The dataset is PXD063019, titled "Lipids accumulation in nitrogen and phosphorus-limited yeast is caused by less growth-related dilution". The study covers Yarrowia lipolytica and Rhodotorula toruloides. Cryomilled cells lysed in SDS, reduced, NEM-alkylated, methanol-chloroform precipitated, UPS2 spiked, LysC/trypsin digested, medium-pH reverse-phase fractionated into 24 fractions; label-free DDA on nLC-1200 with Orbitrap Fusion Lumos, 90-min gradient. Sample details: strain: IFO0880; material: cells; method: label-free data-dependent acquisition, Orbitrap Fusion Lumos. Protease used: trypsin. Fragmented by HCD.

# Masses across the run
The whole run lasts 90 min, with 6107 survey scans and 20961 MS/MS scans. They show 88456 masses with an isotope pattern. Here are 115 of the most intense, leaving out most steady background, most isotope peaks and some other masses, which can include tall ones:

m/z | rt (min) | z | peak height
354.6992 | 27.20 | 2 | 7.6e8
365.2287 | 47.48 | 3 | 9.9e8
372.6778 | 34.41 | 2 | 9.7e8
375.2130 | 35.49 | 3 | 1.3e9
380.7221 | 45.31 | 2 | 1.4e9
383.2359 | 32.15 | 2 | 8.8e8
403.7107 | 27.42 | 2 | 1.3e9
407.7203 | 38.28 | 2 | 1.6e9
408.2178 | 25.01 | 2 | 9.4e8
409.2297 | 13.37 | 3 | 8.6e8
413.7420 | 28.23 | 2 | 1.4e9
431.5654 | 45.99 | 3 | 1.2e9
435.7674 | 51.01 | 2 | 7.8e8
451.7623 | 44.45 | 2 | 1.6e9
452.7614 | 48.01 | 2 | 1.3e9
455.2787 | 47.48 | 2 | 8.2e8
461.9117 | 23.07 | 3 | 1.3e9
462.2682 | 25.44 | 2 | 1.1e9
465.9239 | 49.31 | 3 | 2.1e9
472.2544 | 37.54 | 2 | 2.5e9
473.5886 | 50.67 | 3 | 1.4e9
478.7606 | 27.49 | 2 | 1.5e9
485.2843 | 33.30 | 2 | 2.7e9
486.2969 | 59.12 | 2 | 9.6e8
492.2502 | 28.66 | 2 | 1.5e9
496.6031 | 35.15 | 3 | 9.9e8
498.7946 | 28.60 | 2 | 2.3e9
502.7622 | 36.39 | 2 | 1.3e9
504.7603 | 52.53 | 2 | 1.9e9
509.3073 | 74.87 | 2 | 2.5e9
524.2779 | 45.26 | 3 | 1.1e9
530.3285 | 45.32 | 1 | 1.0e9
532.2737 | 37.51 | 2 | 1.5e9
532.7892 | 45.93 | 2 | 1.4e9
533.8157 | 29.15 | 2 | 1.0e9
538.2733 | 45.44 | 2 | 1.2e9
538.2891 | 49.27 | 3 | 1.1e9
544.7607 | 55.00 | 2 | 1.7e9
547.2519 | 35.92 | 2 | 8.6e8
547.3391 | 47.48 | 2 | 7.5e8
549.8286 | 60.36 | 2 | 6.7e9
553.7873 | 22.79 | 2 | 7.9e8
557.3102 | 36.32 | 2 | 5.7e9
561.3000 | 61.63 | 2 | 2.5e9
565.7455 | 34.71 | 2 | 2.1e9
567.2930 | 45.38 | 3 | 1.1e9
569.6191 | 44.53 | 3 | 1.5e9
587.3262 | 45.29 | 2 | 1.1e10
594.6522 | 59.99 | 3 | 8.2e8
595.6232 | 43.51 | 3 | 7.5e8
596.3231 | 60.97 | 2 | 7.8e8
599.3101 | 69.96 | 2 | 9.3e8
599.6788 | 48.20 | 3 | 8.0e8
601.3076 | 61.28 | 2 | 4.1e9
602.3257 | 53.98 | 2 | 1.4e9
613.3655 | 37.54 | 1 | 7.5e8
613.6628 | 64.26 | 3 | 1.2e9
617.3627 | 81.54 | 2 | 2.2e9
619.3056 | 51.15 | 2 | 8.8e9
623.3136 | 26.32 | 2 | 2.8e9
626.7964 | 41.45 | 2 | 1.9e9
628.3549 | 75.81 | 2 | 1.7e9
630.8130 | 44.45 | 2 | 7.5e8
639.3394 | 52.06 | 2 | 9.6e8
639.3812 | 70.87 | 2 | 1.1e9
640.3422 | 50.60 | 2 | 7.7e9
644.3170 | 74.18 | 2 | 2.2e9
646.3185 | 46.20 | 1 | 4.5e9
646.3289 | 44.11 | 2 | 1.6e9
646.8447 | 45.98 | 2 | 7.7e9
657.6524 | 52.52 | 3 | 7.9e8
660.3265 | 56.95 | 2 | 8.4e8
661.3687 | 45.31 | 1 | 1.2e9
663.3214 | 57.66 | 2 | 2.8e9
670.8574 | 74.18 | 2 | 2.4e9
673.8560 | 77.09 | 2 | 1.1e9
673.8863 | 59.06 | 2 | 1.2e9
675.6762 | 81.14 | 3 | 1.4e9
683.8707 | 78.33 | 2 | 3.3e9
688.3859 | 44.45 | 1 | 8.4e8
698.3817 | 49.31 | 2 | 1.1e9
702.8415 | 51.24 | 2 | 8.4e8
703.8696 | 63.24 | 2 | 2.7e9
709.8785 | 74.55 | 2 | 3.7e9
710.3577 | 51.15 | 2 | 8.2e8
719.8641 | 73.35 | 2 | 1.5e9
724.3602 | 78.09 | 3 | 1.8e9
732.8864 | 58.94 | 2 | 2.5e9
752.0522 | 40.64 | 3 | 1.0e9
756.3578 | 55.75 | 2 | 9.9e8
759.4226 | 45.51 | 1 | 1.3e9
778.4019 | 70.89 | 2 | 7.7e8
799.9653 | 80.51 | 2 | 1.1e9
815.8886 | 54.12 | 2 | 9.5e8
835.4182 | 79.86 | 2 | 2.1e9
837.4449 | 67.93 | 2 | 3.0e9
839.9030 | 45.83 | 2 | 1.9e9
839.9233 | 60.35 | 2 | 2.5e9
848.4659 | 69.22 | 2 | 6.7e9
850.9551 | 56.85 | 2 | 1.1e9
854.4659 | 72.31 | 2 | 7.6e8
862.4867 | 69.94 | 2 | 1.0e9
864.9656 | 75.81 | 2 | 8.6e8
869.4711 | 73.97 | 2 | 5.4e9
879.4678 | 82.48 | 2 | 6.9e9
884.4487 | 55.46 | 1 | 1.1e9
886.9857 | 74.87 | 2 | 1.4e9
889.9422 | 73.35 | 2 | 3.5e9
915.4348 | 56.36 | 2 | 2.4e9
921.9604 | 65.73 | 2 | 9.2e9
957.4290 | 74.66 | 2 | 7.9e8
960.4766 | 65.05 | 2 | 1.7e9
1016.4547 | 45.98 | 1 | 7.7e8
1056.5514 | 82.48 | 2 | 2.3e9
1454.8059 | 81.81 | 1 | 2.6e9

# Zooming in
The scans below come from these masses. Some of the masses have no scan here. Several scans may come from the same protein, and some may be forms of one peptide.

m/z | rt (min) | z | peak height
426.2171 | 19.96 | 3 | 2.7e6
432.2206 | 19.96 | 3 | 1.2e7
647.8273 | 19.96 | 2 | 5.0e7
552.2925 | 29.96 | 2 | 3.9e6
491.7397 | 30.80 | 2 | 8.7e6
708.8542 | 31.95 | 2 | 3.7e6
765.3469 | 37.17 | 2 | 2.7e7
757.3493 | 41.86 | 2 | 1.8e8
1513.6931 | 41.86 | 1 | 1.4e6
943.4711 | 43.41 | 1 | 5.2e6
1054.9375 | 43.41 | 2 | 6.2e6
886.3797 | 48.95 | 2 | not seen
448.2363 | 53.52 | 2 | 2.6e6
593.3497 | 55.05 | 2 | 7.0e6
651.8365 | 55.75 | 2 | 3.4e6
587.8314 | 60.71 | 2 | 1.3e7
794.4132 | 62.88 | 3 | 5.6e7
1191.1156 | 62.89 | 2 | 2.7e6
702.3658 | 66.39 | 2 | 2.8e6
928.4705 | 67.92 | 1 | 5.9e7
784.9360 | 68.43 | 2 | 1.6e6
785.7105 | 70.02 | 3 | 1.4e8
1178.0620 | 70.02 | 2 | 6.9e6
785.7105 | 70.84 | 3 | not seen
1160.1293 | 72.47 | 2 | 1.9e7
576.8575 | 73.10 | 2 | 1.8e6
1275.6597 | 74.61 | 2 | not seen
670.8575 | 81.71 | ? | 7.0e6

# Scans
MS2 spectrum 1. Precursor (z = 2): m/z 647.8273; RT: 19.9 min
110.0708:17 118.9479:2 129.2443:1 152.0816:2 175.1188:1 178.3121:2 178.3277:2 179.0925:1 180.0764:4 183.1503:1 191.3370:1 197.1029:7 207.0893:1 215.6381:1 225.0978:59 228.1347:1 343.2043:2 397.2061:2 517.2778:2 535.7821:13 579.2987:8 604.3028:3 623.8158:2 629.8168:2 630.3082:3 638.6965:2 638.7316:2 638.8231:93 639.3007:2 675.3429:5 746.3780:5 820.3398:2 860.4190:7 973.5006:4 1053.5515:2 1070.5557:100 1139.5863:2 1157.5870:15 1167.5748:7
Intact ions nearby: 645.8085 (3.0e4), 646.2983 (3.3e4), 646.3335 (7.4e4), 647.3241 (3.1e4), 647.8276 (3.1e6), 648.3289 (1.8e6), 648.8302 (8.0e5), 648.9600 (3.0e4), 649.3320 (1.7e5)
First choice: HSPLNAASSSPAR
ID confidence: 99%
Other possibilities: nothing close
Source protein: FGENESH: predicted gene_6.502 protein (FGENESH: predicted gene_6.502, A0A0K3CDA4)
Labelled peaks: 175.12 = y1; 343.20 = y3; 517.28 = y5; 604.30 = y6; 675.34 = y7; 746.38 = y8; 860.42 = y9; 973.50 = y10; 1070.56 = y11; 535.78 = y11++; 1157.59 = y12; 579.30 = y12++; 225.10 = b2; 1139.59 = y12-H2O; 207.09 = b2-H2O; 197.10 = a2; 638.82 = parent-H2O++; 228.13 = internal LN; 110.07 = imm. H

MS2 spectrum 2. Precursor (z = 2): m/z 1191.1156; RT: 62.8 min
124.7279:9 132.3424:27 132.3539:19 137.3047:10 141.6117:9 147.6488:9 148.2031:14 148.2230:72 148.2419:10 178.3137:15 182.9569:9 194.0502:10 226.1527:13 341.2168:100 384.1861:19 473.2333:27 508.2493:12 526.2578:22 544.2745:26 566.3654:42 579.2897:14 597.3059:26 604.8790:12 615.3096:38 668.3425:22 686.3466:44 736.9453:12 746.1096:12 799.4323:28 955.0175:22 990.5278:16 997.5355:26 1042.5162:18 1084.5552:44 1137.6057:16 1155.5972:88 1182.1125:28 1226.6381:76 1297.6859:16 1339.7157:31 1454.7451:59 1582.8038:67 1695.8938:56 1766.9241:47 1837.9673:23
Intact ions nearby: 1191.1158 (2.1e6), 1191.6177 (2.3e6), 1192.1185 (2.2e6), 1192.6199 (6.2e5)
First choice: AASTAAAAALQDLAASSQSEPKPPK
ID confidence: 99%
Other possibilities: nothing close
Source protein: FGENESH: predicted gene_6.502 protein (FGENESH: predicted gene_6.502, A0A0K3CDA4)
Labelled peaks: 341.22 = y3; 566.37 = y5; 997.54 = y9; 1084.56 = y10; 1339.72 = y13; 1454.75 = y14; 1582.80 = y15; 1695.89 = y16; 1766.92 = y17; 1837.97 = y18; 955.02 = y19++; 990.53 = y20++; 473.23 = b6; 544.27 = b7; 615.31 = b8; 686.35 = b9; 799.43 = b10; 1042.52 = b12; 1155.60 = b13; 1226.64 = b14; 1297.69 = b15; 226.15 = y2-H2O; 384.19 = b5-H2O; 526.26 = b7-H2O; 597.31 = b8-H2O; 668.34 = b9-H2O; 1137.61 = b13-H2O; 1182.11 = parent-H2O++

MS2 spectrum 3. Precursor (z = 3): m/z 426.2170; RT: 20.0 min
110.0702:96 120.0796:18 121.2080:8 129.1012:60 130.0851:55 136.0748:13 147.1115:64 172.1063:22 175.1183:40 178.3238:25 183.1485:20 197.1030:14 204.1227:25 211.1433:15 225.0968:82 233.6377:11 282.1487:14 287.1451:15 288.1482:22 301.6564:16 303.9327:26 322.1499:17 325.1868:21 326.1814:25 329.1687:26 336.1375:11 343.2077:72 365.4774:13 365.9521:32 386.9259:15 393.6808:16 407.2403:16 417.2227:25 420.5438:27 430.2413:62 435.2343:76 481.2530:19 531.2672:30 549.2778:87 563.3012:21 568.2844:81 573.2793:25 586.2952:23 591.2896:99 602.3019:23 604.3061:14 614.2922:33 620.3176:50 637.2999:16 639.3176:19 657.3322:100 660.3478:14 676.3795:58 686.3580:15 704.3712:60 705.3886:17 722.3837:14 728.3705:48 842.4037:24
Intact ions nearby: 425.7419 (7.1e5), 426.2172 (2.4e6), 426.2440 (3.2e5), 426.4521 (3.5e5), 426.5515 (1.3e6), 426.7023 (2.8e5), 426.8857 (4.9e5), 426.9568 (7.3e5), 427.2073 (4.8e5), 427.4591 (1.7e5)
Compared with scan 1, the neutral mass is about 18.01 Da lighter. Shared peaks include that scan's b2, y1 and y3. Shifted by that mass: scan 1's y6 to 586.30, y7 to 657.33, y8 to 728.37, y9 to 842.40.
First choice: HSPLNAASS(-h2o)SPAR
ID confidence: 55%
Other possibilities: HSPLNAAS(-h2o)SSPAR [30%]
Source protein: FGENESH: predicted gene_6.502 protein (FGENESH: predicted gene_6.502, A0A0K3CDA4)
Labelled peaks for the leading candidate: 175.12 = y1; 343.21 = y3; 172.11 = y3++; 430.24 = y4; 586.30 = y6; 657.33 = y7; 329.17 = y7++; 728.37 = y8; 842.40 = y9; 225.10 = b2; 322.15 = b3; 435.23 = b4; 549.28 = b5; 620.32 = b6; 326.18 = y3-NH3; 481.25 = y5-H2O; 568.28 = y6-H2O; 639.32 = y7-H2O; 417.22 = b4-H2O; 531.27 = b5-H2O; 602.30 = b6-H2O; 301.66 = b6-H2O++; 197.10 = a2; 407.24 = a4; 420.54 = parent-NH3+++; 183.15 = internal PL-CO; 211.14 = internal PL; 325.19 = internal PLN; 110.07 = imm. H

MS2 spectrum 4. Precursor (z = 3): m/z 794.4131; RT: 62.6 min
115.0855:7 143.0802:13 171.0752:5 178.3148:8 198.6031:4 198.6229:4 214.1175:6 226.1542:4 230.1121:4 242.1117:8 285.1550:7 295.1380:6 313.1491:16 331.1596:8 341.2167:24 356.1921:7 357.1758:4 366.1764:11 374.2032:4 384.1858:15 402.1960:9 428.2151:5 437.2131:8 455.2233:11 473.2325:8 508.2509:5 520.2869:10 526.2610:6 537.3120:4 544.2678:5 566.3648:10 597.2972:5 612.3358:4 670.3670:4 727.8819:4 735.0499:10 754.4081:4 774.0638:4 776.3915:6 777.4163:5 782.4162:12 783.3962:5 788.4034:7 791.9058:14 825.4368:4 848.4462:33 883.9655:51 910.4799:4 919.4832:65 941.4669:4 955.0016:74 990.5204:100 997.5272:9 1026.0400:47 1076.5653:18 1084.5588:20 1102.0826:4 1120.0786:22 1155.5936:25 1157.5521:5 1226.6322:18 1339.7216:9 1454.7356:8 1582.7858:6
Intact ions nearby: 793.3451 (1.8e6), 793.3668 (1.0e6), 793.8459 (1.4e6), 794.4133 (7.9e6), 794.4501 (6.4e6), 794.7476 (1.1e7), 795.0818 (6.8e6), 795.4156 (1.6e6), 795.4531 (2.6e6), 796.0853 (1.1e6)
Same neutral mass as scan 2, at another charge and at about the same time. Shared peaks include that scan's y5, y9, y10, y13, y14, y15, y19++ and y20++.
First choice: AASTAAAAALQDLAASSQSEPKPPK
ID confidence: 99%
Other possibilities: nothing close
Source protein: FGENESH: predicted gene_6.502 protein (FGENESH: predicted gene_6.502, A0A0K3CDA4)
Labelled peaks: 341.22 = y3; 566.36 = y5; 997.53 = y9; 1084.56 = y10; 1339.72 = y13; 670.37 = y13++; 1454.74 = y14; 727.88 = y14++; 1582.79 = y15; 791.91 = y15++; 848.45 = y16++; 883.97 = y17++; 919.48 = y18++; 955.00 = y19++; 990.52 = y20++; 1026.04 = y21++; 1076.57 = y22++; 1120.08 = y23++; 143.08 = b2; 230.11 = b3; 331.16 = b4; 402.20 = b5; 473.23 = b6; 544.27 = b7; 1155.59 = b13; 1226.63 = b14; 226.15 = y2-H2O; 783.40 = y15-NH3++; 313.15 = b4-H2O; 384.19 = b5-H2O; 455.22 = b6-H2O; 526.26 = b7-H2O; 597.30 = b8-H2O; 115.09 = a2; 374.20 = a5; 788.40 = parent-H2O+++; 214.12 = internal AAA; 285.16 = internal AAAA; 357.18 = internal LQD; 428.22 = internal ALQD

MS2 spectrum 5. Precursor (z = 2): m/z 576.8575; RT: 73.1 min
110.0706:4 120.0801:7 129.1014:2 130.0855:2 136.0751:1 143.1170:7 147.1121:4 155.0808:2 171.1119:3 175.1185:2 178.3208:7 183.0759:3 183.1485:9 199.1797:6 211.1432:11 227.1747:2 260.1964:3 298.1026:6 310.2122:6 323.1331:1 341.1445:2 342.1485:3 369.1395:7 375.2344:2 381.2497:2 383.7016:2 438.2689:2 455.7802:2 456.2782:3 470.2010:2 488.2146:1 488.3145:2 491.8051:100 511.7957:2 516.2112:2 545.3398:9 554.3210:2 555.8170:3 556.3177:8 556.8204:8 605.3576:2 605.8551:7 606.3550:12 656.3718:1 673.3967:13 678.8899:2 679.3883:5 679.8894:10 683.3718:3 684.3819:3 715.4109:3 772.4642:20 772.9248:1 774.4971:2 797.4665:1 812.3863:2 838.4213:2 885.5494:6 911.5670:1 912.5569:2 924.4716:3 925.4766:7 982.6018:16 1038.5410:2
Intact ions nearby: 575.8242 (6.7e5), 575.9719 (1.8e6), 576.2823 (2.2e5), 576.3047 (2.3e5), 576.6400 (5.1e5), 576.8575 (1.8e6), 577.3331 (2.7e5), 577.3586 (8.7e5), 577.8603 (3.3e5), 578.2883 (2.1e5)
First choice: AVPLVQGILSR
ID confidence: 99%
Other possibilities: nothing close
Source protein: a variant or close relative of glutamate-5-semialdehyde dehydrogenase (Rt10032_c06g3001, A0A511KHQ6)
Labelled peaks: 175.12 = y1; 375.23 = y3; 488.31 = y4; 545.34 = y5; 673.40 = y6; 772.46 = y7; 885.55 = y8; 982.60 = y9; 491.81 = y9++; 171.11 = b2; 381.25 = b4; 656.37 = y6-NH3; 143.12 = a2; 183.15 = internal PL-CO; 199.18 = internal IL-CO; 211.14 = internal PL; 227.17 = internal IL; 310.21 = internal VPL; 438.27 = internal PLVQ

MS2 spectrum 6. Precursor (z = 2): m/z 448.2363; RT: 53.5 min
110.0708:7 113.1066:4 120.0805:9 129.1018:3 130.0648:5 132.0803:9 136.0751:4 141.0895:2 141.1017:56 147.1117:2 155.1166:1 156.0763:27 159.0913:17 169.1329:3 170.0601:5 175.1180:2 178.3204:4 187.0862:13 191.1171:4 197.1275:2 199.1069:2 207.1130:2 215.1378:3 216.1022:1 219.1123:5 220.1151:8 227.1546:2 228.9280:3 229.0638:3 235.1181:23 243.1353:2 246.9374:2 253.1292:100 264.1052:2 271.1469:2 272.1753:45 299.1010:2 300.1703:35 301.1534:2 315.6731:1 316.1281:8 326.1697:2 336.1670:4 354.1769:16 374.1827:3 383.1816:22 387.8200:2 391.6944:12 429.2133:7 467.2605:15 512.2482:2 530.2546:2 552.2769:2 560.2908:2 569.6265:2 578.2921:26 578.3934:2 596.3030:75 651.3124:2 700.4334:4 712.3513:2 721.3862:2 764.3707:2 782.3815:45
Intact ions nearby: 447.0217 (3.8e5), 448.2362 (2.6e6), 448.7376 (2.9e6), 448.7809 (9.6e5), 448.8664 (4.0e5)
First choice: IWEITPH
ID confidence: 99%
Other possibilities: nothing close
Source protein: BY PROTMAP: gi|342319402|gb|EGU11351.1| Wdr5 protein [Rhodotorula glutinis ATCC 204091] (FGENESH: predicted gene_1.405, A0A0K3C4J2)
Labelled peaks: 156.08 = y1; 253.13 = y2; 354.18 = y3; 467.26 = y4; 596.30 = y5; 782.38 = y6; 391.69 = y6++; 300.17 = b2; 429.21 = b3; 235.12 = y2-H2O; 336.17 = y3-H2O; 578.29 = y5-H2O; 764.37 = y6-H2O; 272.18 = a2; 197.13 = internal IT-H2O; 199.11 = internal TP; 215.14 = internal IT; 243.14 = internal EI; 316.13 = internal WE; 110.07 = imm. H; 159.09 = imm. W

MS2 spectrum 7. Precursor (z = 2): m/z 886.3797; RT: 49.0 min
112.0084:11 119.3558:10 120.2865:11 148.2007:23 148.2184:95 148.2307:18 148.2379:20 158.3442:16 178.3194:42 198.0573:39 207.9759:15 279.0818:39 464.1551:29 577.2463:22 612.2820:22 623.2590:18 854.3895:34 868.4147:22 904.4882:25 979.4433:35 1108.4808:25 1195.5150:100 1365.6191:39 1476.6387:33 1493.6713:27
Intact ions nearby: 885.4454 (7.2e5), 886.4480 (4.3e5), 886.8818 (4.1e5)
First choice: MM(ox)QGISESMEQDIEK
ID confidence: 55%
Other possibilities: M(ox)MQGISESMEQDIEK [35%]
Source protein: Ubiquitin carboxyl-terminal hydrolase (RHTO0S_19e00188g, A0A061BF51)
Labelled peaks for the leading candidate: 979.44 = y8; 1108.48 = y9; 1195.52 = y10; 1365.62 = y12; 1493.67 = y13; 279.08 = b2; 464.16 = b4; 577.25 = b5; 1476.64 = y13-NH3

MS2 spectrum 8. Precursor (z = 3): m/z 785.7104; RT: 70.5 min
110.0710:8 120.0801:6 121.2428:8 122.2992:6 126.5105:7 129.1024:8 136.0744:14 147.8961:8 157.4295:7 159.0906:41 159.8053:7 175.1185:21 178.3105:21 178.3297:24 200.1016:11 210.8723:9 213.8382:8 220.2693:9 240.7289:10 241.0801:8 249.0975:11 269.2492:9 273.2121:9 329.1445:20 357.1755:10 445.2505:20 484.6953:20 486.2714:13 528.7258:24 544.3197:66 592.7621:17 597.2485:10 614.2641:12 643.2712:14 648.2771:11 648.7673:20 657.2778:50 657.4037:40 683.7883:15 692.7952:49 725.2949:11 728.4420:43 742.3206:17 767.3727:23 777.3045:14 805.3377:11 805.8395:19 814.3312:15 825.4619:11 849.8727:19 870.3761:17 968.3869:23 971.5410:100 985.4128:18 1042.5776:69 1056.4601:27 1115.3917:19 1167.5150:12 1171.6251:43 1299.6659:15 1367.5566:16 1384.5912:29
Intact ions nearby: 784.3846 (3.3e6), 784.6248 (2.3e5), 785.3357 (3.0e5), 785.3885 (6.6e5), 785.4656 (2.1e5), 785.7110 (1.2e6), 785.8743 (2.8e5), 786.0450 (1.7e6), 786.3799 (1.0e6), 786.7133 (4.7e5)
First choice: QHGGYAQQDAQEAWGAIVQAAR
ID confidence: 99%
Other possibilities: nothing close
Source protein: Ubiquitin carboxyl-terminal hydrolase (RHTO0S_19e00188g, A0A061BF51)
Labelled peaks: 175.12 = y1; 445.25 = y4; 544.32 = y5; 657.40 = y6; 728.44 = y7; 971.54 = y9; 486.27 = y9++; 1042.58 = y10; 1171.63 = y11; 1299.67 = y12; 614.26 = b6; 742.32 = b7; 870.38 = b8; 985.41 = b9; 1056.46 = b10; 528.73 = b10++; 592.76 = b11++; 657.28 = b12++; 1384.59 = b13; 692.80 = b13++; 849.87 = b16++; 249.10 = b2-NH3; 597.25 = b6-NH3; 725.29 = b7-NH3; 968.39 = b9-NH3; 484.70 = b9-NH3++; 648.28 = b12-H2O++; 648.77 = b12-NH3++; 1367.56 = b13-NH3; 683.79 = b13-H2O++; 805.34 = b15-H2O++; 805.84 = b15-NH3++; 200.10 = internal AQ; 329.14 = internal AQE; 110.07 = imm. H; 136.07 = imm. Y; 159.09 = imm. W

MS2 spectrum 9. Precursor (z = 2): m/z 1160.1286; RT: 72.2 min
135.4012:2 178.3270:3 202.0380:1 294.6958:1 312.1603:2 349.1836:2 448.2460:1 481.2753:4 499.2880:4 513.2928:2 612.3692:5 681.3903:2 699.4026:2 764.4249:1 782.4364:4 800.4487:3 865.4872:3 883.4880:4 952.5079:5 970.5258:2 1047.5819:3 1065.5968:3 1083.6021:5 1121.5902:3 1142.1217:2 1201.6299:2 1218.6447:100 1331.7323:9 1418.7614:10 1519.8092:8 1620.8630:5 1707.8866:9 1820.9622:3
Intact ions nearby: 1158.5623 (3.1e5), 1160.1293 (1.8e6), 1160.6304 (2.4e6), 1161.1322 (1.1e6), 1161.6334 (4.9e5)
First choice: VIQSALSTTSLPPAYIQTVSSR
ID confidence: 90%
Other possibilities: nothing close
Source protein: glutamate-5-semialdehyde dehydrogenase (Rt10032_c06g3001, A0A511KHQ6)
Labelled peaks: 349.18 = y3; 448.25 = y4; 1121.59 = y10; 1218.64 = y11; 1331.73 = y12; 1418.76 = y13; 1519.81 = y14; 1620.86 = y15; 1707.89 = y16; 1820.96 = y17; 499.29 = b5; 612.37 = b6; 699.40 = b7; 800.45 = b8; 1201.63 = y11-NH3; 481.28 = b5-H2O; 681.39 = b7-H2O; 782.44 = b8-H2O; 883.49 = b9-H2O; 970.53 = b10-H2O; 1083.60 = b11-H2O

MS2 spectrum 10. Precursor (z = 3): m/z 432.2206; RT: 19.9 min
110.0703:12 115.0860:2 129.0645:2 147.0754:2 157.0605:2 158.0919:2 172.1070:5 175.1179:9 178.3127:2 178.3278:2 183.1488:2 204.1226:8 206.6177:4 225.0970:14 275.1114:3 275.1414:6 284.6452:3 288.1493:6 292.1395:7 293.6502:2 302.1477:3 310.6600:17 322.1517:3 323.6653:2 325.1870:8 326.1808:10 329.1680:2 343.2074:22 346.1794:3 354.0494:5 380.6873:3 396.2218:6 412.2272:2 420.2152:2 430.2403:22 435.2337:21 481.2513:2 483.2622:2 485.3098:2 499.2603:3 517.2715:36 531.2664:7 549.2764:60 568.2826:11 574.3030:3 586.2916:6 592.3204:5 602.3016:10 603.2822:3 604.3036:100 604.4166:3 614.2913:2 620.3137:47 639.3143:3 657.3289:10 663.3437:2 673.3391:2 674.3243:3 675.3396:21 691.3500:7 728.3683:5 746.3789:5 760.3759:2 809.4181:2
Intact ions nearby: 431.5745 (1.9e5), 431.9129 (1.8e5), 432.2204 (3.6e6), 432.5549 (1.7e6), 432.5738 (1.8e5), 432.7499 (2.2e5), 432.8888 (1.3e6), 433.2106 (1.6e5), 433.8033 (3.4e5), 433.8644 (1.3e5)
Same neutral mass as scan 1, at another charge and at about the same time. Shared peaks include that scan's b2, y1, y3, y5, y6, y7 and y8.
First choice: HSPLNAASSSPAR
ID confidence: 99%
Other possibilities: nothing close
Source protein: FGENESH: predicted gene_6.502 protein (FGENESH: predicted gene_6.502, A0A0K3CDA4)
Labelled peaks: 175.12 = y1; 343.21 = y3; 172.11 = y3++; 430.24 = y4; 517.27 = y5; 604.30 = y6; 675.34 = y7; 746.38 = y8; 225.10 = b2; 322.15 = b3; 435.23 = b4; 549.28 = b5; 275.14 = b5++; 620.31 = b6; 310.66 = b6++; 691.35 = b7; 346.18 = b7++; 158.09 = y1-NH3; 326.18 = y3-NH3; 412.23 = y4-H2O; 206.62 = y4-H2O++; 499.26 = y5-H2O; 586.29 = y6-H2O; 293.65 = y6-H2O++; 657.33 = y7-H2O; 329.17 = y7-H2O++; 728.37 = y8-H2O; 531.27 = b5-H2O; 602.30 = b6-H2O; 603.28 = b6-NH3; 302.15 = b6-NH3++; 673.34 = b7-H2O; 674.32 = b7-NH3; 760.38 = b8-H2O; 380.69 = b8-H2O++; 592.32 = a6; 325.19 = internal PLN; 396.22 = internal PLNA; 110.07 = imm. H

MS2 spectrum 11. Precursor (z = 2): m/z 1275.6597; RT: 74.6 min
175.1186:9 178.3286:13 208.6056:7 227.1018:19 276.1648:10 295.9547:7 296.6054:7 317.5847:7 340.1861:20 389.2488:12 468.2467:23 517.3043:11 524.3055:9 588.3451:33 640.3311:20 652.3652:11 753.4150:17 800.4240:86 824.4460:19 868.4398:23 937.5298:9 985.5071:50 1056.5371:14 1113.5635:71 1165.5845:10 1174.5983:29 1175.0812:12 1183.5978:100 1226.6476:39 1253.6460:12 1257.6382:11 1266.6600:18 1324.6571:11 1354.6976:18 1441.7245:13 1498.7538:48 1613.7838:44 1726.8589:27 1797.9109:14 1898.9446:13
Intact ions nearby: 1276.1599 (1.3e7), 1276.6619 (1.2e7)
First choice: AIPELQTALN(deam)GSQLGAGQPDAQLTR
ID confidence: 99%
Other possibilities: nothing close
Source protein: Ubiquitin carboxyl-terminal hydrolase (RHTO0S_19e00188g, A0A061BF51)
Labelled peaks: 175.12 = y1; 276.16 = y2; 389.25 = y3; 517.30 = y4; 588.35 = y5; 800.42 = y7; 985.51 = y9; 1056.54 = y10; 1113.56 = y11; 1226.65 = y12; 1354.70 = y13; 1441.72 = y14; 1498.75 = y15; 1613.78 = y16; 1726.86 = y17; 1797.91 = y18; 1898.94 = y19; 1183.60 = y23++; 524.31 = b5; 652.37 = b6; 753.42 = b7; 824.45 = b8; 937.53 = b9; 1324.66 = b13; 1174.60 = y23-H2O++; 1175.08 = y23-NH3++; 1266.66 = parent-H2O++; 227.10 = internal PE; 340.19 = internal IPE; 468.25 = internal PELQ; 640.33 = internal PELQTA

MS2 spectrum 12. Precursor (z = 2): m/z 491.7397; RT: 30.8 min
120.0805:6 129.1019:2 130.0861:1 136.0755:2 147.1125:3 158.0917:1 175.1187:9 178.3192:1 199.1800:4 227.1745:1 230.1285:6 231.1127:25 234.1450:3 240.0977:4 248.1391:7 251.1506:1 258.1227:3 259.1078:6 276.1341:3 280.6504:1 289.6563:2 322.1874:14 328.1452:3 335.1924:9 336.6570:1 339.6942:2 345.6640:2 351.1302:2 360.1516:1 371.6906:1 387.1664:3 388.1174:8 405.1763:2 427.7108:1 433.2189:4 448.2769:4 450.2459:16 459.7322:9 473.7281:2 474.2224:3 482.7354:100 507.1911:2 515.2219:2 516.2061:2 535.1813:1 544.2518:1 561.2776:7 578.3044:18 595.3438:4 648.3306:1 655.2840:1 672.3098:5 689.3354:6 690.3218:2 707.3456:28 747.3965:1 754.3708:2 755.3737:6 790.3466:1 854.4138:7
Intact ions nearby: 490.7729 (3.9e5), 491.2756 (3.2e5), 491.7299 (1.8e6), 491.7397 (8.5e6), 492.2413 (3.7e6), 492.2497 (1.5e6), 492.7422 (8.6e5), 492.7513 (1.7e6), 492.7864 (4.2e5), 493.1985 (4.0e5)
First choice: QFEQQFR
ID confidence: 99%
Other possibilities: nothing close
Source protein: DNA replication regulator SLD2 (RHTO0S_10e07668g, A0A061BBN6)
Labelled peaks: 175.12 = y1; 322.19 = y2; 450.25 = y3; 578.30 = y4; 289.66 = y4++; 707.35 = y5; 854.41 = y6; 427.71 = y6++; 276.13 = b2; 405.18 = b3; 158.09 = y1-NH3; 433.22 = y3-NH3; 561.28 = y4-NH3; 689.34 = y5-H2O; 690.32 = y5-NH3; 345.66 = y5-NH3++; 258.12 = b2-H2O; 259.11 = b2-NH3; 387.17 = b3-H2O; 515.22 = b4-H2O; 516.21 = b4-NH3; 790.35 = b6-H2O; 248.14 = a2; 482.74 = parent-H2O++; 120.08 = imm. F

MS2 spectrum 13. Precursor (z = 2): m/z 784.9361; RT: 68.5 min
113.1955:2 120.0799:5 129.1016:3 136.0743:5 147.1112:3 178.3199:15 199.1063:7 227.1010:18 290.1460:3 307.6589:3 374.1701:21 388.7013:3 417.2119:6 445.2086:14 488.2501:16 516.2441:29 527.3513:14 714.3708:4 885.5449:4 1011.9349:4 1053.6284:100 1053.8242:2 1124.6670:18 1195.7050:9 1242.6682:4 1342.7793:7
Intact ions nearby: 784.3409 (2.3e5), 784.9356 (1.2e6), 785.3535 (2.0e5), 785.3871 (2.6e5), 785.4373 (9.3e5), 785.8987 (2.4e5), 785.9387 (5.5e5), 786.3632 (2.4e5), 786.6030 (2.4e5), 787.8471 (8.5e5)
First choice: PEFAAPAGSTIPVALK
ID confidence: 90%
Other possibilities: nothing close
Source protein: BY PROTMAP: gi|647395030|emb|CDR36266.1| RHTO0S01e17876g1_1 [Rhodosporidium toruloides] (FGENESH: predicted gene_1.809, A0A0K3C7W9)
Labelled peaks: 147.11 = y1; 527.35 = y5; 885.54 = y9; 1053.63 = y11; 1124.67 = y12; 1195.71 = y13; 1342.78 = y14; 227.10 = b2; 374.17 = b3; 445.21 = b4; 516.24 = b5; 129.10 = y1-H2O; 199.11 = a2; 417.21 = a4; 488.25 = a5; 120.08 = imm. F

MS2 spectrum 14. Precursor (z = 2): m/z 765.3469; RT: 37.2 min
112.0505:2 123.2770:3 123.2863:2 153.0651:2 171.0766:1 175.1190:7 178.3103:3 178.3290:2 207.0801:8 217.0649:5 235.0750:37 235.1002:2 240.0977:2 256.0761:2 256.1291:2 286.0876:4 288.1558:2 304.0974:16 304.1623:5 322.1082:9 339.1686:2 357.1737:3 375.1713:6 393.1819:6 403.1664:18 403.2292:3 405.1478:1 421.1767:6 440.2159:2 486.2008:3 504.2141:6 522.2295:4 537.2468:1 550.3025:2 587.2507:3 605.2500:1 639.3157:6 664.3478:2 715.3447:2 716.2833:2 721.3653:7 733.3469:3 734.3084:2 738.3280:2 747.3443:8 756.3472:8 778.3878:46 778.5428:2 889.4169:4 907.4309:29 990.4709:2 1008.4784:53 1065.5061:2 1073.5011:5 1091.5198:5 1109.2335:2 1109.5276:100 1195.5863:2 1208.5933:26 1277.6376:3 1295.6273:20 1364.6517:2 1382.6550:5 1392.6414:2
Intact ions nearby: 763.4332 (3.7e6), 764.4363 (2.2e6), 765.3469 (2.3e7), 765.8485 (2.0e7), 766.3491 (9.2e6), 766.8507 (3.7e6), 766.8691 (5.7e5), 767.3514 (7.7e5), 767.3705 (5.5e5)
First choice: M(ox)SSVTTEGGNFVER
ID confidence: 99%
Other possibilities: nothing close
Source protein: Ubiquitin carboxyl-terminal hydrolase (RHTO0S_19e00188g, A0A061BF51)
Labelled peaks: 175.12 = y1; 304.16 = y2; 403.23 = y3; 550.30 = y4; 664.35 = y5; 721.37 = y6; 778.39 = y7; 907.43 = y8; 1008.48 = y9; 1109.53 = y10; 1208.59 = y11; 1295.63 = y12; 1382.66 = y13; 235.08 = b2; 322.11 = b3; 421.18 = b4; 522.23 = b5; 889.42 = y8-H2O; 990.47 = y9-H2O; 1091.52 = y10-H2O; 639.32 = y12-H2O++; 1364.65 = y13-H2O; 171.08 = b2-CH4SO; 217.06 = b2-H2O; 304.10 = b3-H2O; 403.17 = b4-H2O; 504.21 = b5-H2O; 734.31 = b7-H2O; 207.08 = a2; 393.18 = a4; 733.35 = parent-CH4SO++; 756.35 = parent-H2O++; 288.16 = internal SVT

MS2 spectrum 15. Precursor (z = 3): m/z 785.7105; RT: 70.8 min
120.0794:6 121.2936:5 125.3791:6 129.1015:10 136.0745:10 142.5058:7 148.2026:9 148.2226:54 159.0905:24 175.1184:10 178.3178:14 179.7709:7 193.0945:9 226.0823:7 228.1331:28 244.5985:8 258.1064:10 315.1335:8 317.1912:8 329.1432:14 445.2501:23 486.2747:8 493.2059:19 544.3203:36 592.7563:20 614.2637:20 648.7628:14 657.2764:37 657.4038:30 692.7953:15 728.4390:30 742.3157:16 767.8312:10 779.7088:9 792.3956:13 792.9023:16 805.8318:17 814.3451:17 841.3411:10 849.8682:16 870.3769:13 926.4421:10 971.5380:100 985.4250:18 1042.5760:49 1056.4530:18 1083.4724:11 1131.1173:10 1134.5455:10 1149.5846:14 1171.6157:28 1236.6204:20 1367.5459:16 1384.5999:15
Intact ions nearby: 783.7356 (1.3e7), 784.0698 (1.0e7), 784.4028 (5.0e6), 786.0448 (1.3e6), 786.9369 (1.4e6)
Same precursor as scan 8 and at about the same time. Recurring here: that scan's y4, y5, y6, y7, y9, y9++, y10 and y11.
First choice: QHGGYAQQDAQEAWGAIVQAAR
ID confidence: 98%
Other possibilities: nothing close
Source protein: Ubiquitin carboxyl-terminal hydrolase (RHTO0S_19e00188g, A0A061BF51)
Labelled peaks: 175.12 = y1; 317.19 = y3; 445.25 = y4; 544.32 = y5; 657.40 = y6; 728.44 = y7; 971.54 = y9; 486.27 = y9++; 1042.58 = y10; 1171.62 = y11; 614.26 = b6; 742.32 = b7; 870.38 = b8; 985.43 = b9; 493.21 = b9++; 1056.45 = b10; 592.76 = b11++; 657.28 = b12++; 1384.60 = b13; 692.80 = b13++; 814.35 = b15++; 849.87 = b16++; 648.76 = b12-NH3++; 1367.55 = b13-NH3; 805.83 = b15-NH3++; 841.34 = b16-NH3++; 779.71 = parent-H2O+++; 228.13 = internal VQ; 258.11 = internal QE; 329.14 = internal AQE; 136.07 = imm. Y; 159.09 = imm. W

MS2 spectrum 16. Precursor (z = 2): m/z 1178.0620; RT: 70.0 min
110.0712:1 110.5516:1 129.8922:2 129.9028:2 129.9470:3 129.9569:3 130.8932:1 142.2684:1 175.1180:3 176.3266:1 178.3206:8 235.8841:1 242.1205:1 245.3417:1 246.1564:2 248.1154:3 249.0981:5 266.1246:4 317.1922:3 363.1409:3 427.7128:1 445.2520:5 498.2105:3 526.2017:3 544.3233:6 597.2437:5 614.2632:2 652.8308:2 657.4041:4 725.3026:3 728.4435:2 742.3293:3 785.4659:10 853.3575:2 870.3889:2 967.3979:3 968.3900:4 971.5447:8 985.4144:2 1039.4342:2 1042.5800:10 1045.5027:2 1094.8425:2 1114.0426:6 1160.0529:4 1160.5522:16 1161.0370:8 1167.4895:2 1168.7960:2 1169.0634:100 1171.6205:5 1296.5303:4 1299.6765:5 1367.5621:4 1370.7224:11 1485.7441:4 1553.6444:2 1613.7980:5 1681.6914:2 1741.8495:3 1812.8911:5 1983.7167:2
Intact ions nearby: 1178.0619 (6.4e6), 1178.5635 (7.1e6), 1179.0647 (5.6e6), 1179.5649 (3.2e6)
Same neutral mass as scan 8, at another charge and at about the same time. The peaks in common include scan 8's y4, y5, y6, y7, y9, y10, y11 and y12.
First choice: QHGGYAQQDAQEAWGAIVQAAR
ID confidence: 99%
Other possibilities: nothing close
Source protein: Ubiquitin carboxyl-terminal hydrolase (RHTO0S_19e00188g, A0A061BF51)
Labelled peaks: 175.12 = y1; 246.16 = y2; 317.19 = y3; 445.25 = y4; 544.32 = y5; 657.40 = y6; 728.44 = y7; 785.47 = y8; 971.54 = y9; 1042.58 = y10; 1171.62 = y11; 1299.68 = y12; 1370.72 = y13; 1485.74 = y14; 1613.80 = y15; 1741.85 = y16; 1812.89 = y17; 1045.50 = y20++; 1114.04 = y21++; 266.12 = b2; 614.26 = b6; 742.33 = b7; 870.39 = b8; 985.41 = b9; 248.12 = b2-H2O; 249.10 = b2-NH3; 363.14 = b4-NH3; 526.20 = b5-NH3; 597.24 = b6-NH3; 725.30 = b7-NH3; 853.36 = b8-NH3; 967.40 = b9-H2O; 968.39 = b9-NH3; 1039.43 = b10-NH3; 1167.49 = b11-NH3; 1296.53 = b12-NH3; 1367.56 = b13-NH3; 1553.64 = b14-NH3; 1681.69 = b16-NH3; 1169.06 = parent-H2O++; 110.07 = imm. H

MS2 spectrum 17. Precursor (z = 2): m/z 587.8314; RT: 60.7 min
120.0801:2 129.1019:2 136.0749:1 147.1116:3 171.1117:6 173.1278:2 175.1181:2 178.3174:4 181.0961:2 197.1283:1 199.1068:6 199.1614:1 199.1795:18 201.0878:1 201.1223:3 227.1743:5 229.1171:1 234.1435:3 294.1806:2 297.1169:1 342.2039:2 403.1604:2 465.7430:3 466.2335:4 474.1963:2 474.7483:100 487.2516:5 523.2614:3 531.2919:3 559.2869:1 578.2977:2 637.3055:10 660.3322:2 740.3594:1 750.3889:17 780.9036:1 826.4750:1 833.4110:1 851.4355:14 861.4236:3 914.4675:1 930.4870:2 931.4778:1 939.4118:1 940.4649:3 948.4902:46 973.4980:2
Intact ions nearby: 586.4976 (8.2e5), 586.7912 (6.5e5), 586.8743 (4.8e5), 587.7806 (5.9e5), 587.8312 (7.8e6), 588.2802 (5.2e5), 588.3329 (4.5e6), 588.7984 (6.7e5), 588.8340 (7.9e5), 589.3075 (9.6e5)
First choice: LLPTLNNSFR
ID confidence: 99%
Other possibilities: nothing close
Source protein: BY PROTMAP: gi|472581348|gb|EMS19087.1| tRNA modification GTPase [Rhodosporidium toruloides NP11] gi|647395466|emb|CDR36899.1| RHTO0S02e08306g1_1 [Rhodosporidium toruloides] (FGENESH: predicted gene_8.229, A0A0K3CHT8)
Labelled peaks: 175.12 = y1; 523.26 = y4; 637.31 = y5; 750.39 = y6; 851.44 = y7; 948.49 = y8; 474.75 = y8++; 531.29 = y9++; 227.17 = b2; 930.49 = y8-H2O; 465.74 = y8-H2O++; 466.23 = y8-NH3++; 199.18 = a2; 171.11 = internal PT-CO; 181.10 = internal PT-H2O; 199.11 = internal PT; 120.08 = imm. F

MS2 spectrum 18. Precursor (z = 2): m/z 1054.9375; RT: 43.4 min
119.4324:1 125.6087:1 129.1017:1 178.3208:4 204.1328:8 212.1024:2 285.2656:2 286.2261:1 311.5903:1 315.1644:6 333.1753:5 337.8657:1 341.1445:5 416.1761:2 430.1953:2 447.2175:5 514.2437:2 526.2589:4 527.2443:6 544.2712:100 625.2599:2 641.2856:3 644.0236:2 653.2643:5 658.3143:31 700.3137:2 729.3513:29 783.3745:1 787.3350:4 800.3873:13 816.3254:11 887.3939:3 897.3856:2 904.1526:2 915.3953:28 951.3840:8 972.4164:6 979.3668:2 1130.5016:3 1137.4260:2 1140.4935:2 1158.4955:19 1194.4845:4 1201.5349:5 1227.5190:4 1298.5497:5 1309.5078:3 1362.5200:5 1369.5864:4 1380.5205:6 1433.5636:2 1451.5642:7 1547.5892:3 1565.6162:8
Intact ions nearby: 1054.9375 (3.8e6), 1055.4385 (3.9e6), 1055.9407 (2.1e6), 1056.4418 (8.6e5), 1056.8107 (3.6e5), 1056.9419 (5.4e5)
First choice: GASADGGHYVGWC(triox)AANPNEGK
ID confidence: 90%
Other possibilities: nothing close
Source protein: Ubiquitin carboxyl-terminal hydrolase (RHTO0S_19e00188g, A0A061BF51)
Labelled peaks: 204.13 = y2; 333.18 = y3; 447.22 = y4; 544.27 = y5; 658.31 = y6; 729.35 = y7; 800.39 = y8; 951.38 = y9; 1194.48 = y11; 653.26 = b8; 816.33 = b9; 915.40 = b10; 972.42 = b11; 1158.50 = b12; 1380.52 = b14; 1451.56 = b15; 1565.62 = b16; 129.10 = y1-H2O; 315.16 = y3-H2O; 430.20 = y4-NH3; 526.26 = y5-H2O; 527.24 = y5-NH3; 641.29 = y6-NH3; 897.39 = b10-H2O; 1140.49 = b12-H2O; 1362.52 = b14-H2O; 1433.56 = b15-H2O; 1547.59 = b16-H2O; 887.39 = a10; 1130.50 = a12; 212.10 = internal NP; 341.14 = internal PNE

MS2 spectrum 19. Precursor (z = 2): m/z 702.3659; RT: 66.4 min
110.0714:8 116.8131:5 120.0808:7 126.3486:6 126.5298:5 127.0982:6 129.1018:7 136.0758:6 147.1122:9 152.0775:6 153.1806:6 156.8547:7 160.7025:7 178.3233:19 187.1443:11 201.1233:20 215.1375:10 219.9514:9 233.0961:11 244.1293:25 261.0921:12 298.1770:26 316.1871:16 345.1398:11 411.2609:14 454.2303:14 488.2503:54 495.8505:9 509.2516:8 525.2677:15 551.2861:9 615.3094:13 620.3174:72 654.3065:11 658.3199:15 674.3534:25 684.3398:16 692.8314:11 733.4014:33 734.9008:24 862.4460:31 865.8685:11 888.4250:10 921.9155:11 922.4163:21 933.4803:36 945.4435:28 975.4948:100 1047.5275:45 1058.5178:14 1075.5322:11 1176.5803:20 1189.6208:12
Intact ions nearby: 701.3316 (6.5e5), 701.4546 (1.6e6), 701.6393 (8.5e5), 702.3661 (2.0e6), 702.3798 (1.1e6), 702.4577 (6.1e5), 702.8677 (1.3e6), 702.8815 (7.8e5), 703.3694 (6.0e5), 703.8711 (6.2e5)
First choice: SGVLNAELPFNSR
ID confidence: 99%
Other possibilities: nothing close
Source protein: glutamate-5-semialdehyde dehydrogenase (Rt10032_c06g3001, A0A511KHQ6)
Labelled peaks: 620.32 = y5; 733.40 = y6; 862.45 = y7; 933.48 = y8; 1047.53 = y9; 244.13 = b3; 454.23 = b5-NH3; 525.27 = b6-NH3; 654.31 = b7-NH3; 120.08 = imm. F

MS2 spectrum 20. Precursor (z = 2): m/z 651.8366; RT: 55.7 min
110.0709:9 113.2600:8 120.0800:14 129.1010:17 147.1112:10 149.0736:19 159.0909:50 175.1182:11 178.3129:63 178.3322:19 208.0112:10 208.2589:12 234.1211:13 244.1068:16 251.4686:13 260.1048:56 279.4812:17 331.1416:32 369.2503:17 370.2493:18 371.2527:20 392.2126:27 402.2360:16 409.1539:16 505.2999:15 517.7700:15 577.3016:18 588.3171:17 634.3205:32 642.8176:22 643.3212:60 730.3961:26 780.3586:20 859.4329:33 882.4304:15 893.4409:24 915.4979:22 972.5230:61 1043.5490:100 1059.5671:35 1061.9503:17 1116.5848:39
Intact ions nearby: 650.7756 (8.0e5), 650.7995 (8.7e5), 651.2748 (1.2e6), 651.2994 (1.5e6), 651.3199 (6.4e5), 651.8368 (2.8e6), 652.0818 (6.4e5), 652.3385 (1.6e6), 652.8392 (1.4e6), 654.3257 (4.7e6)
First choice: WGSGPAELIGTSK
ID confidence: 99%
Other possibilities: nothing close
Source protein: RHTO0S10e04786g1_1 (RHTO0S_10e04786g, A0A061B5K1)
Labelled peaks: 147.11 = y1; 392.21 = y4; 505.30 = y5; 915.50 = y9; 972.52 = y10; 1059.57 = y11; 1116.58 = y12; 244.11 = b2; 331.14 = b3; 129.10 = y1-H2O; 730.40 = y7-NH3; 780.36 = b8-H2O; 893.44 = b9-H2O; 643.32 = parent-NH3++; 159.09 = imm. W

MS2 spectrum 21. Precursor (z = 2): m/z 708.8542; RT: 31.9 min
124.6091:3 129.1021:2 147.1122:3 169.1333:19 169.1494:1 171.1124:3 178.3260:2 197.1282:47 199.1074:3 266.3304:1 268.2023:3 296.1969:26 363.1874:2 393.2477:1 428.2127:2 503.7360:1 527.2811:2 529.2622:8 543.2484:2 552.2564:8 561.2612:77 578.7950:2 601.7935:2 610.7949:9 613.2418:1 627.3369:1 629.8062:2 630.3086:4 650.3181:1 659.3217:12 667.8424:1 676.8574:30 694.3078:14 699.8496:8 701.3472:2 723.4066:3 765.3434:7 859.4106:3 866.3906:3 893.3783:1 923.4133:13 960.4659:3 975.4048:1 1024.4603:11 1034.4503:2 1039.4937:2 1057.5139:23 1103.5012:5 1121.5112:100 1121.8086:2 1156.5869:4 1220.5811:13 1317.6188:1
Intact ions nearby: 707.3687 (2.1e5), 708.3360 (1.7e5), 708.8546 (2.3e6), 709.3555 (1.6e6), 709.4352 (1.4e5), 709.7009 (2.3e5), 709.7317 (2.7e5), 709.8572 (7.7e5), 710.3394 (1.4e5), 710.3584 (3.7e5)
First choice: VPVPTGTAPSM(ox)SEK
ID confidence: 99%
Other possibilities: nothing close
Source protein: a variant or close relative of glutamate-5-semialdehyde dehydrogenase (Rt10032_c06g3001, A0A511KHQ6)
Labelled peaks: 147.11 = y1; 363.19 = y3; 694.31 = y6; 765.34 = y7; 866.39 = y8; 923.41 = y9; 1024.46 = y10; 1121.51 = y11; 561.26 = y11++; 1220.58 = y12; 610.79 = y12++; 659.32 = y13++; 197.13 = b2; 296.20 = b3; 393.25 = b4; 723.41 = b8; 129.10 = y1-H2O; 630.31 = y6-CH4SO; 701.35 = y7-CH4SO; 859.41 = y9-CH4SO; 960.47 = y10-CH4SO; 1057.51 = y11-CH4SO; 1103.50 = y11-H2O; 529.26 = y11-CH4SO++; 552.26 = y11-H2O++; 1156.59 = y12-CH4SO; 578.80 = y12-CH4SO++; 601.79 = y12-H2O++; 650.32 = y13-H2O++; 169.13 = a2; 268.20 = a3; 676.86 = parent-CH4SO++; 699.85 = parent-H2O++; 171.11 = internal PT-CO; 199.11 = internal PT; 428.21 = internal PTGTA

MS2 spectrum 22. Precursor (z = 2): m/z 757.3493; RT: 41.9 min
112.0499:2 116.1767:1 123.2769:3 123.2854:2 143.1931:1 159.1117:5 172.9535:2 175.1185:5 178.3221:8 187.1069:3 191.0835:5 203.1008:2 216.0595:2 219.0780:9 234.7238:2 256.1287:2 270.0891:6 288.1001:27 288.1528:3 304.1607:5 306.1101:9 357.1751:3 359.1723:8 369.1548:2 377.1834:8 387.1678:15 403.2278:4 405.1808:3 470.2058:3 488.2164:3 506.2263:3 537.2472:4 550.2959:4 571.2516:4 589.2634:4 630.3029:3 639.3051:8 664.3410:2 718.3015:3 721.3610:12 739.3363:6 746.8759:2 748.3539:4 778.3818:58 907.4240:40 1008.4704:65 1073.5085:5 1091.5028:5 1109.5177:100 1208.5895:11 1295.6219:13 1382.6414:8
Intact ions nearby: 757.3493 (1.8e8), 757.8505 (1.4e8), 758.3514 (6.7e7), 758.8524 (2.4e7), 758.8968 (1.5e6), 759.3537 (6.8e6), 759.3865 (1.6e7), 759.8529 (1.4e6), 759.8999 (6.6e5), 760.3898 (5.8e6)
Against scan 14, this peptide measures about 16.00 Da lighter. Recurring here: that scan's y6, y7, y8, y9, y10, y11, y12 and y13. Shifted by that mass: that scan's b2 to 219.08, b3 to 306.11, b4 to 405.18, b5 to 506.23.
First choice: MSSVTTEGGNFVER
ID confidence: 99%
Other possibilities: nothing close
Source protein: Ubiquitin carboxyl-terminal hydrolase (RHTO0S_19e00188g, A0A061BF51)
Labelled peaks: 175.12 = y1; 304.16 = y2; 403.23 = y3; 550.30 = y4; 664.34 = y5; 721.36 = y6; 778.38 = y7; 907.42 = y8; 1008.47 = y9; 1109.52 = y10; 1208.59 = y11; 1295.62 = y12; 1382.64 = y13; 219.08 = b2; 306.11 = b3; 405.18 = b4; 506.23 = b5; 1091.50 = y10-H2O; 639.31 = y12-H2O++; 288.10 = b3-H2O; 387.17 = b4-H2O; 488.22 = b5-H2O; 589.26 = b6-H2O; 718.30 = b7-H2O; 191.08 = a2; 377.18 = a4; 159.11 = internal SV-CO; 187.11 = internal SV; 203.10 = internal TT; 288.15 = internal SVT

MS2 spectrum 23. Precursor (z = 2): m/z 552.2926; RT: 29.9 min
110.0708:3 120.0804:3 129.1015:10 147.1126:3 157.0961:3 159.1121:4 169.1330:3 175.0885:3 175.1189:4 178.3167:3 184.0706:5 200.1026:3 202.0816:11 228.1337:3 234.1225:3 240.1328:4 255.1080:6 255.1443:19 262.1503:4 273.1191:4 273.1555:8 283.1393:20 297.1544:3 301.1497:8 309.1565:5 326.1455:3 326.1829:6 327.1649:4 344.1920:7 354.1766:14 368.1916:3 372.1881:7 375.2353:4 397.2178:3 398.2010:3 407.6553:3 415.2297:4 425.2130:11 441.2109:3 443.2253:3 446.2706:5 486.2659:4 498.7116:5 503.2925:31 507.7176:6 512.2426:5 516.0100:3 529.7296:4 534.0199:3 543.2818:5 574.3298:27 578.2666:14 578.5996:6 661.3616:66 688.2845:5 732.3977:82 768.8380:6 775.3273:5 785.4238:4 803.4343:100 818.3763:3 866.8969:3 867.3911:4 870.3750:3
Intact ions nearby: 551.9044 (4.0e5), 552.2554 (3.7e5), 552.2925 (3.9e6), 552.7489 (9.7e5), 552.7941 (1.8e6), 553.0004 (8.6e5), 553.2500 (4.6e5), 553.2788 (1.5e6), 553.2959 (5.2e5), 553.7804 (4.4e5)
First choice: GGSVAASAGALSR
ID confidence: 99%
Other possibilities: nothing close
Source protein: Cell differentiation, Rcd1-like protein (Rt10032_c03g1540, A0A511KAW9)
Labelled peaks: 175.12 = y1; 262.15 = y2; 375.24 = y3; 446.27 = y4; 503.29 = y5; 574.33 = y6; 661.36 = y7; 732.40 = y8; 803.43 = y9; 202.08 = b3; 301.15 = b4; 372.19 = b5; 443.23 = b6; 486.27 = y5-NH3; 785.42 = y9-H2O; 184.07 = b3-H2O; 283.14 = b4-H2O; 354.18 = b5-H2O; 425.21 = b6-H2O; 512.24 = b7-H2O; 273.16 = a4; 344.19 = a5; 415.23 = a6; 543.28 = parent-H2O++; 200.10 = internal AGA

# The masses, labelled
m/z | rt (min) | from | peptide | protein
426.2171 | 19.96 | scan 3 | HSPLNAASS(-h2o)SPAR (site uncertain) | FGENESH: predicted gene_6.502 protein (A0A0K3CDA4)
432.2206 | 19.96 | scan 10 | HSPLNAASSSPAR | FGENESH: predicted gene_6.502 protein (A0A0K3CDA4)
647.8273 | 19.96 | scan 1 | HSPLNAASSSPAR | FGENESH: predicted gene_6.502 protein (A0A0K3CDA4)
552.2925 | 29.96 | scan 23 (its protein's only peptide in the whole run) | GGSVAASAGALSR | Cell differentiation, Rcd1-like protein (A0A511KAW9) (rests on one peptide)
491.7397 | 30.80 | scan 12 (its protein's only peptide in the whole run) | QFEQQFR | DNA replication regulator SLD2 (A0A061BBN6) (rests on one peptide)
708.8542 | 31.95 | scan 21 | VPVPTGTAPSM(ox)SEK | a variant or close relative of glutamate-5-semialdehyde dehydrogenase (A0A511KHQ6)
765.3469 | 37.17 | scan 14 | M(ox)SSVTTEGGNFVER | Ubiquitin carboxyl-terminal hydrolase (A0A061BF51)
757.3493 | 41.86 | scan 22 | MSSVTTEGGNFVER | Ubiquitin carboxyl-terminal hydrolase (A0A061BF51)
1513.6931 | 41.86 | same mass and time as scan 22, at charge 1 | MSSVTTEGGNFVER | Ubiquitin carboxyl-terminal hydrolase (A0A061BF51)
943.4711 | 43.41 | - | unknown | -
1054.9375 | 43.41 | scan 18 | GASADGGHYVGWC(triox)AANPNEGK | Ubiquitin carboxyl-terminal hydrolase (A0A061BF51)
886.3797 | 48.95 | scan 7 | MM(ox)QGISESMEQDIEK (site uncertain) | Ubiquitin carboxyl-terminal hydrolase (A0A061BF51)
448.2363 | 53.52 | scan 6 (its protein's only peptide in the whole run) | IWEITPH | BY PROTMAP: gi|342319402|gb|EGU11351.1| Wdr5 protein [Rhodotorula glutinis ATCC 204091] (A0A0K3C4J2) (rests on one peptide)
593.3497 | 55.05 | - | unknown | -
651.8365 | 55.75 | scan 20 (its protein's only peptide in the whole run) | WGSGPAELIGTSK | RHTO0S10e04786g1_1 (A0A061B5K1) (rests on one peptide)
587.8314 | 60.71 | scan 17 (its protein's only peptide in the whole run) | LLPTLNNSFR | BY PROTMAP: gi|472581348|gb|EMS19087.1| tRNA modification GTPase [Rhodosporidium toruloides NP11] gi|647395466|emb|CDR36899.1| RHTO0S02e08306g1_1 [Rhodosporidium toruloides] (A0A0K3CHT8) (rests on one peptide)
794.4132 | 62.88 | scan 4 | AASTAAAAALQDLAASSQSEPKPPK | FGENESH: predicted gene_6.502 protein (A0A0K3CDA4)
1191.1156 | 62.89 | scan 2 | AASTAAAAALQDLAASSQSEPKPPK | FGENESH: predicted gene_6.502 protein (A0A0K3CDA4)
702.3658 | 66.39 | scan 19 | SGVLNAELPFNSR | glutamate-5-semialdehyde dehydrogenase (A0A511KHQ6)
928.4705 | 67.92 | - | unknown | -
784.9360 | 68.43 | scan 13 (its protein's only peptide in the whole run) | PEFAAPAGSTIPVALK | BY PROTMAP: gi|647395030|emb|CDR36266.1| RHTO0S01e17876g1_1 [Rhodosporidium toruloides] (A0A0K3C7W9) (rests on one peptide)
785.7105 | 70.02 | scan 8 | QHGGYAQQDAQEAWGAIVQAAR | Ubiquitin carboxyl-terminal hydrolase (A0A061BF51)
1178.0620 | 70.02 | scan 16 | QHGGYAQQDAQEAWGAIVQAAR | Ubiquitin carboxyl-terminal hydrolase (A0A061BF51)
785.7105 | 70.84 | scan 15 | QHGGYAQQDAQEAWGAIVQAAR | Ubiquitin carboxyl-terminal hydrolase (A0A061BF51)
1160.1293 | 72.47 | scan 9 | VIQSALSTTSLPPAYIQTVSSR | glutamate-5-semialdehyde dehydrogenase (A0A511KHQ6)
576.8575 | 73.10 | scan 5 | AVPLVQGILSR | a variant or close relative of glutamate-5-semialdehyde dehydrogenase (A0A511KHQ6)
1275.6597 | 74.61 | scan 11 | AIPELQTALN(deam)GSQLGAGQPDAQLTR | Ubiquitin carboxyl-terminal hydrolase (A0A061BF51)
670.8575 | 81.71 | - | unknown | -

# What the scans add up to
- Scans 1, 2, 3, 4 and 10: 2 peptides of FGENESH: predicted gene_6.502 protein (FGENESH: predicted gene_6.502, A0A0K3CDA4). These scans cover residues 17-41 and 900-912 of its 1516 residues.
- Scans 5, 9, 19 and 21: 4 peptides of glutamate-5-semialdehyde dehydrogenase (Rt10032_c06g3001, A0A511KHQ6) or of its close relatives.
- Scans 7, 8, 11, 14, 15, 16, 18 and 22: 5 peptides of Ubiquitin carboxyl-terminal hydrolase (RHTO0S_19e00188g, A0A061BF51). These scans cover residues 126-150, 188-223, 264-278 and 459-479 of its 533 residues.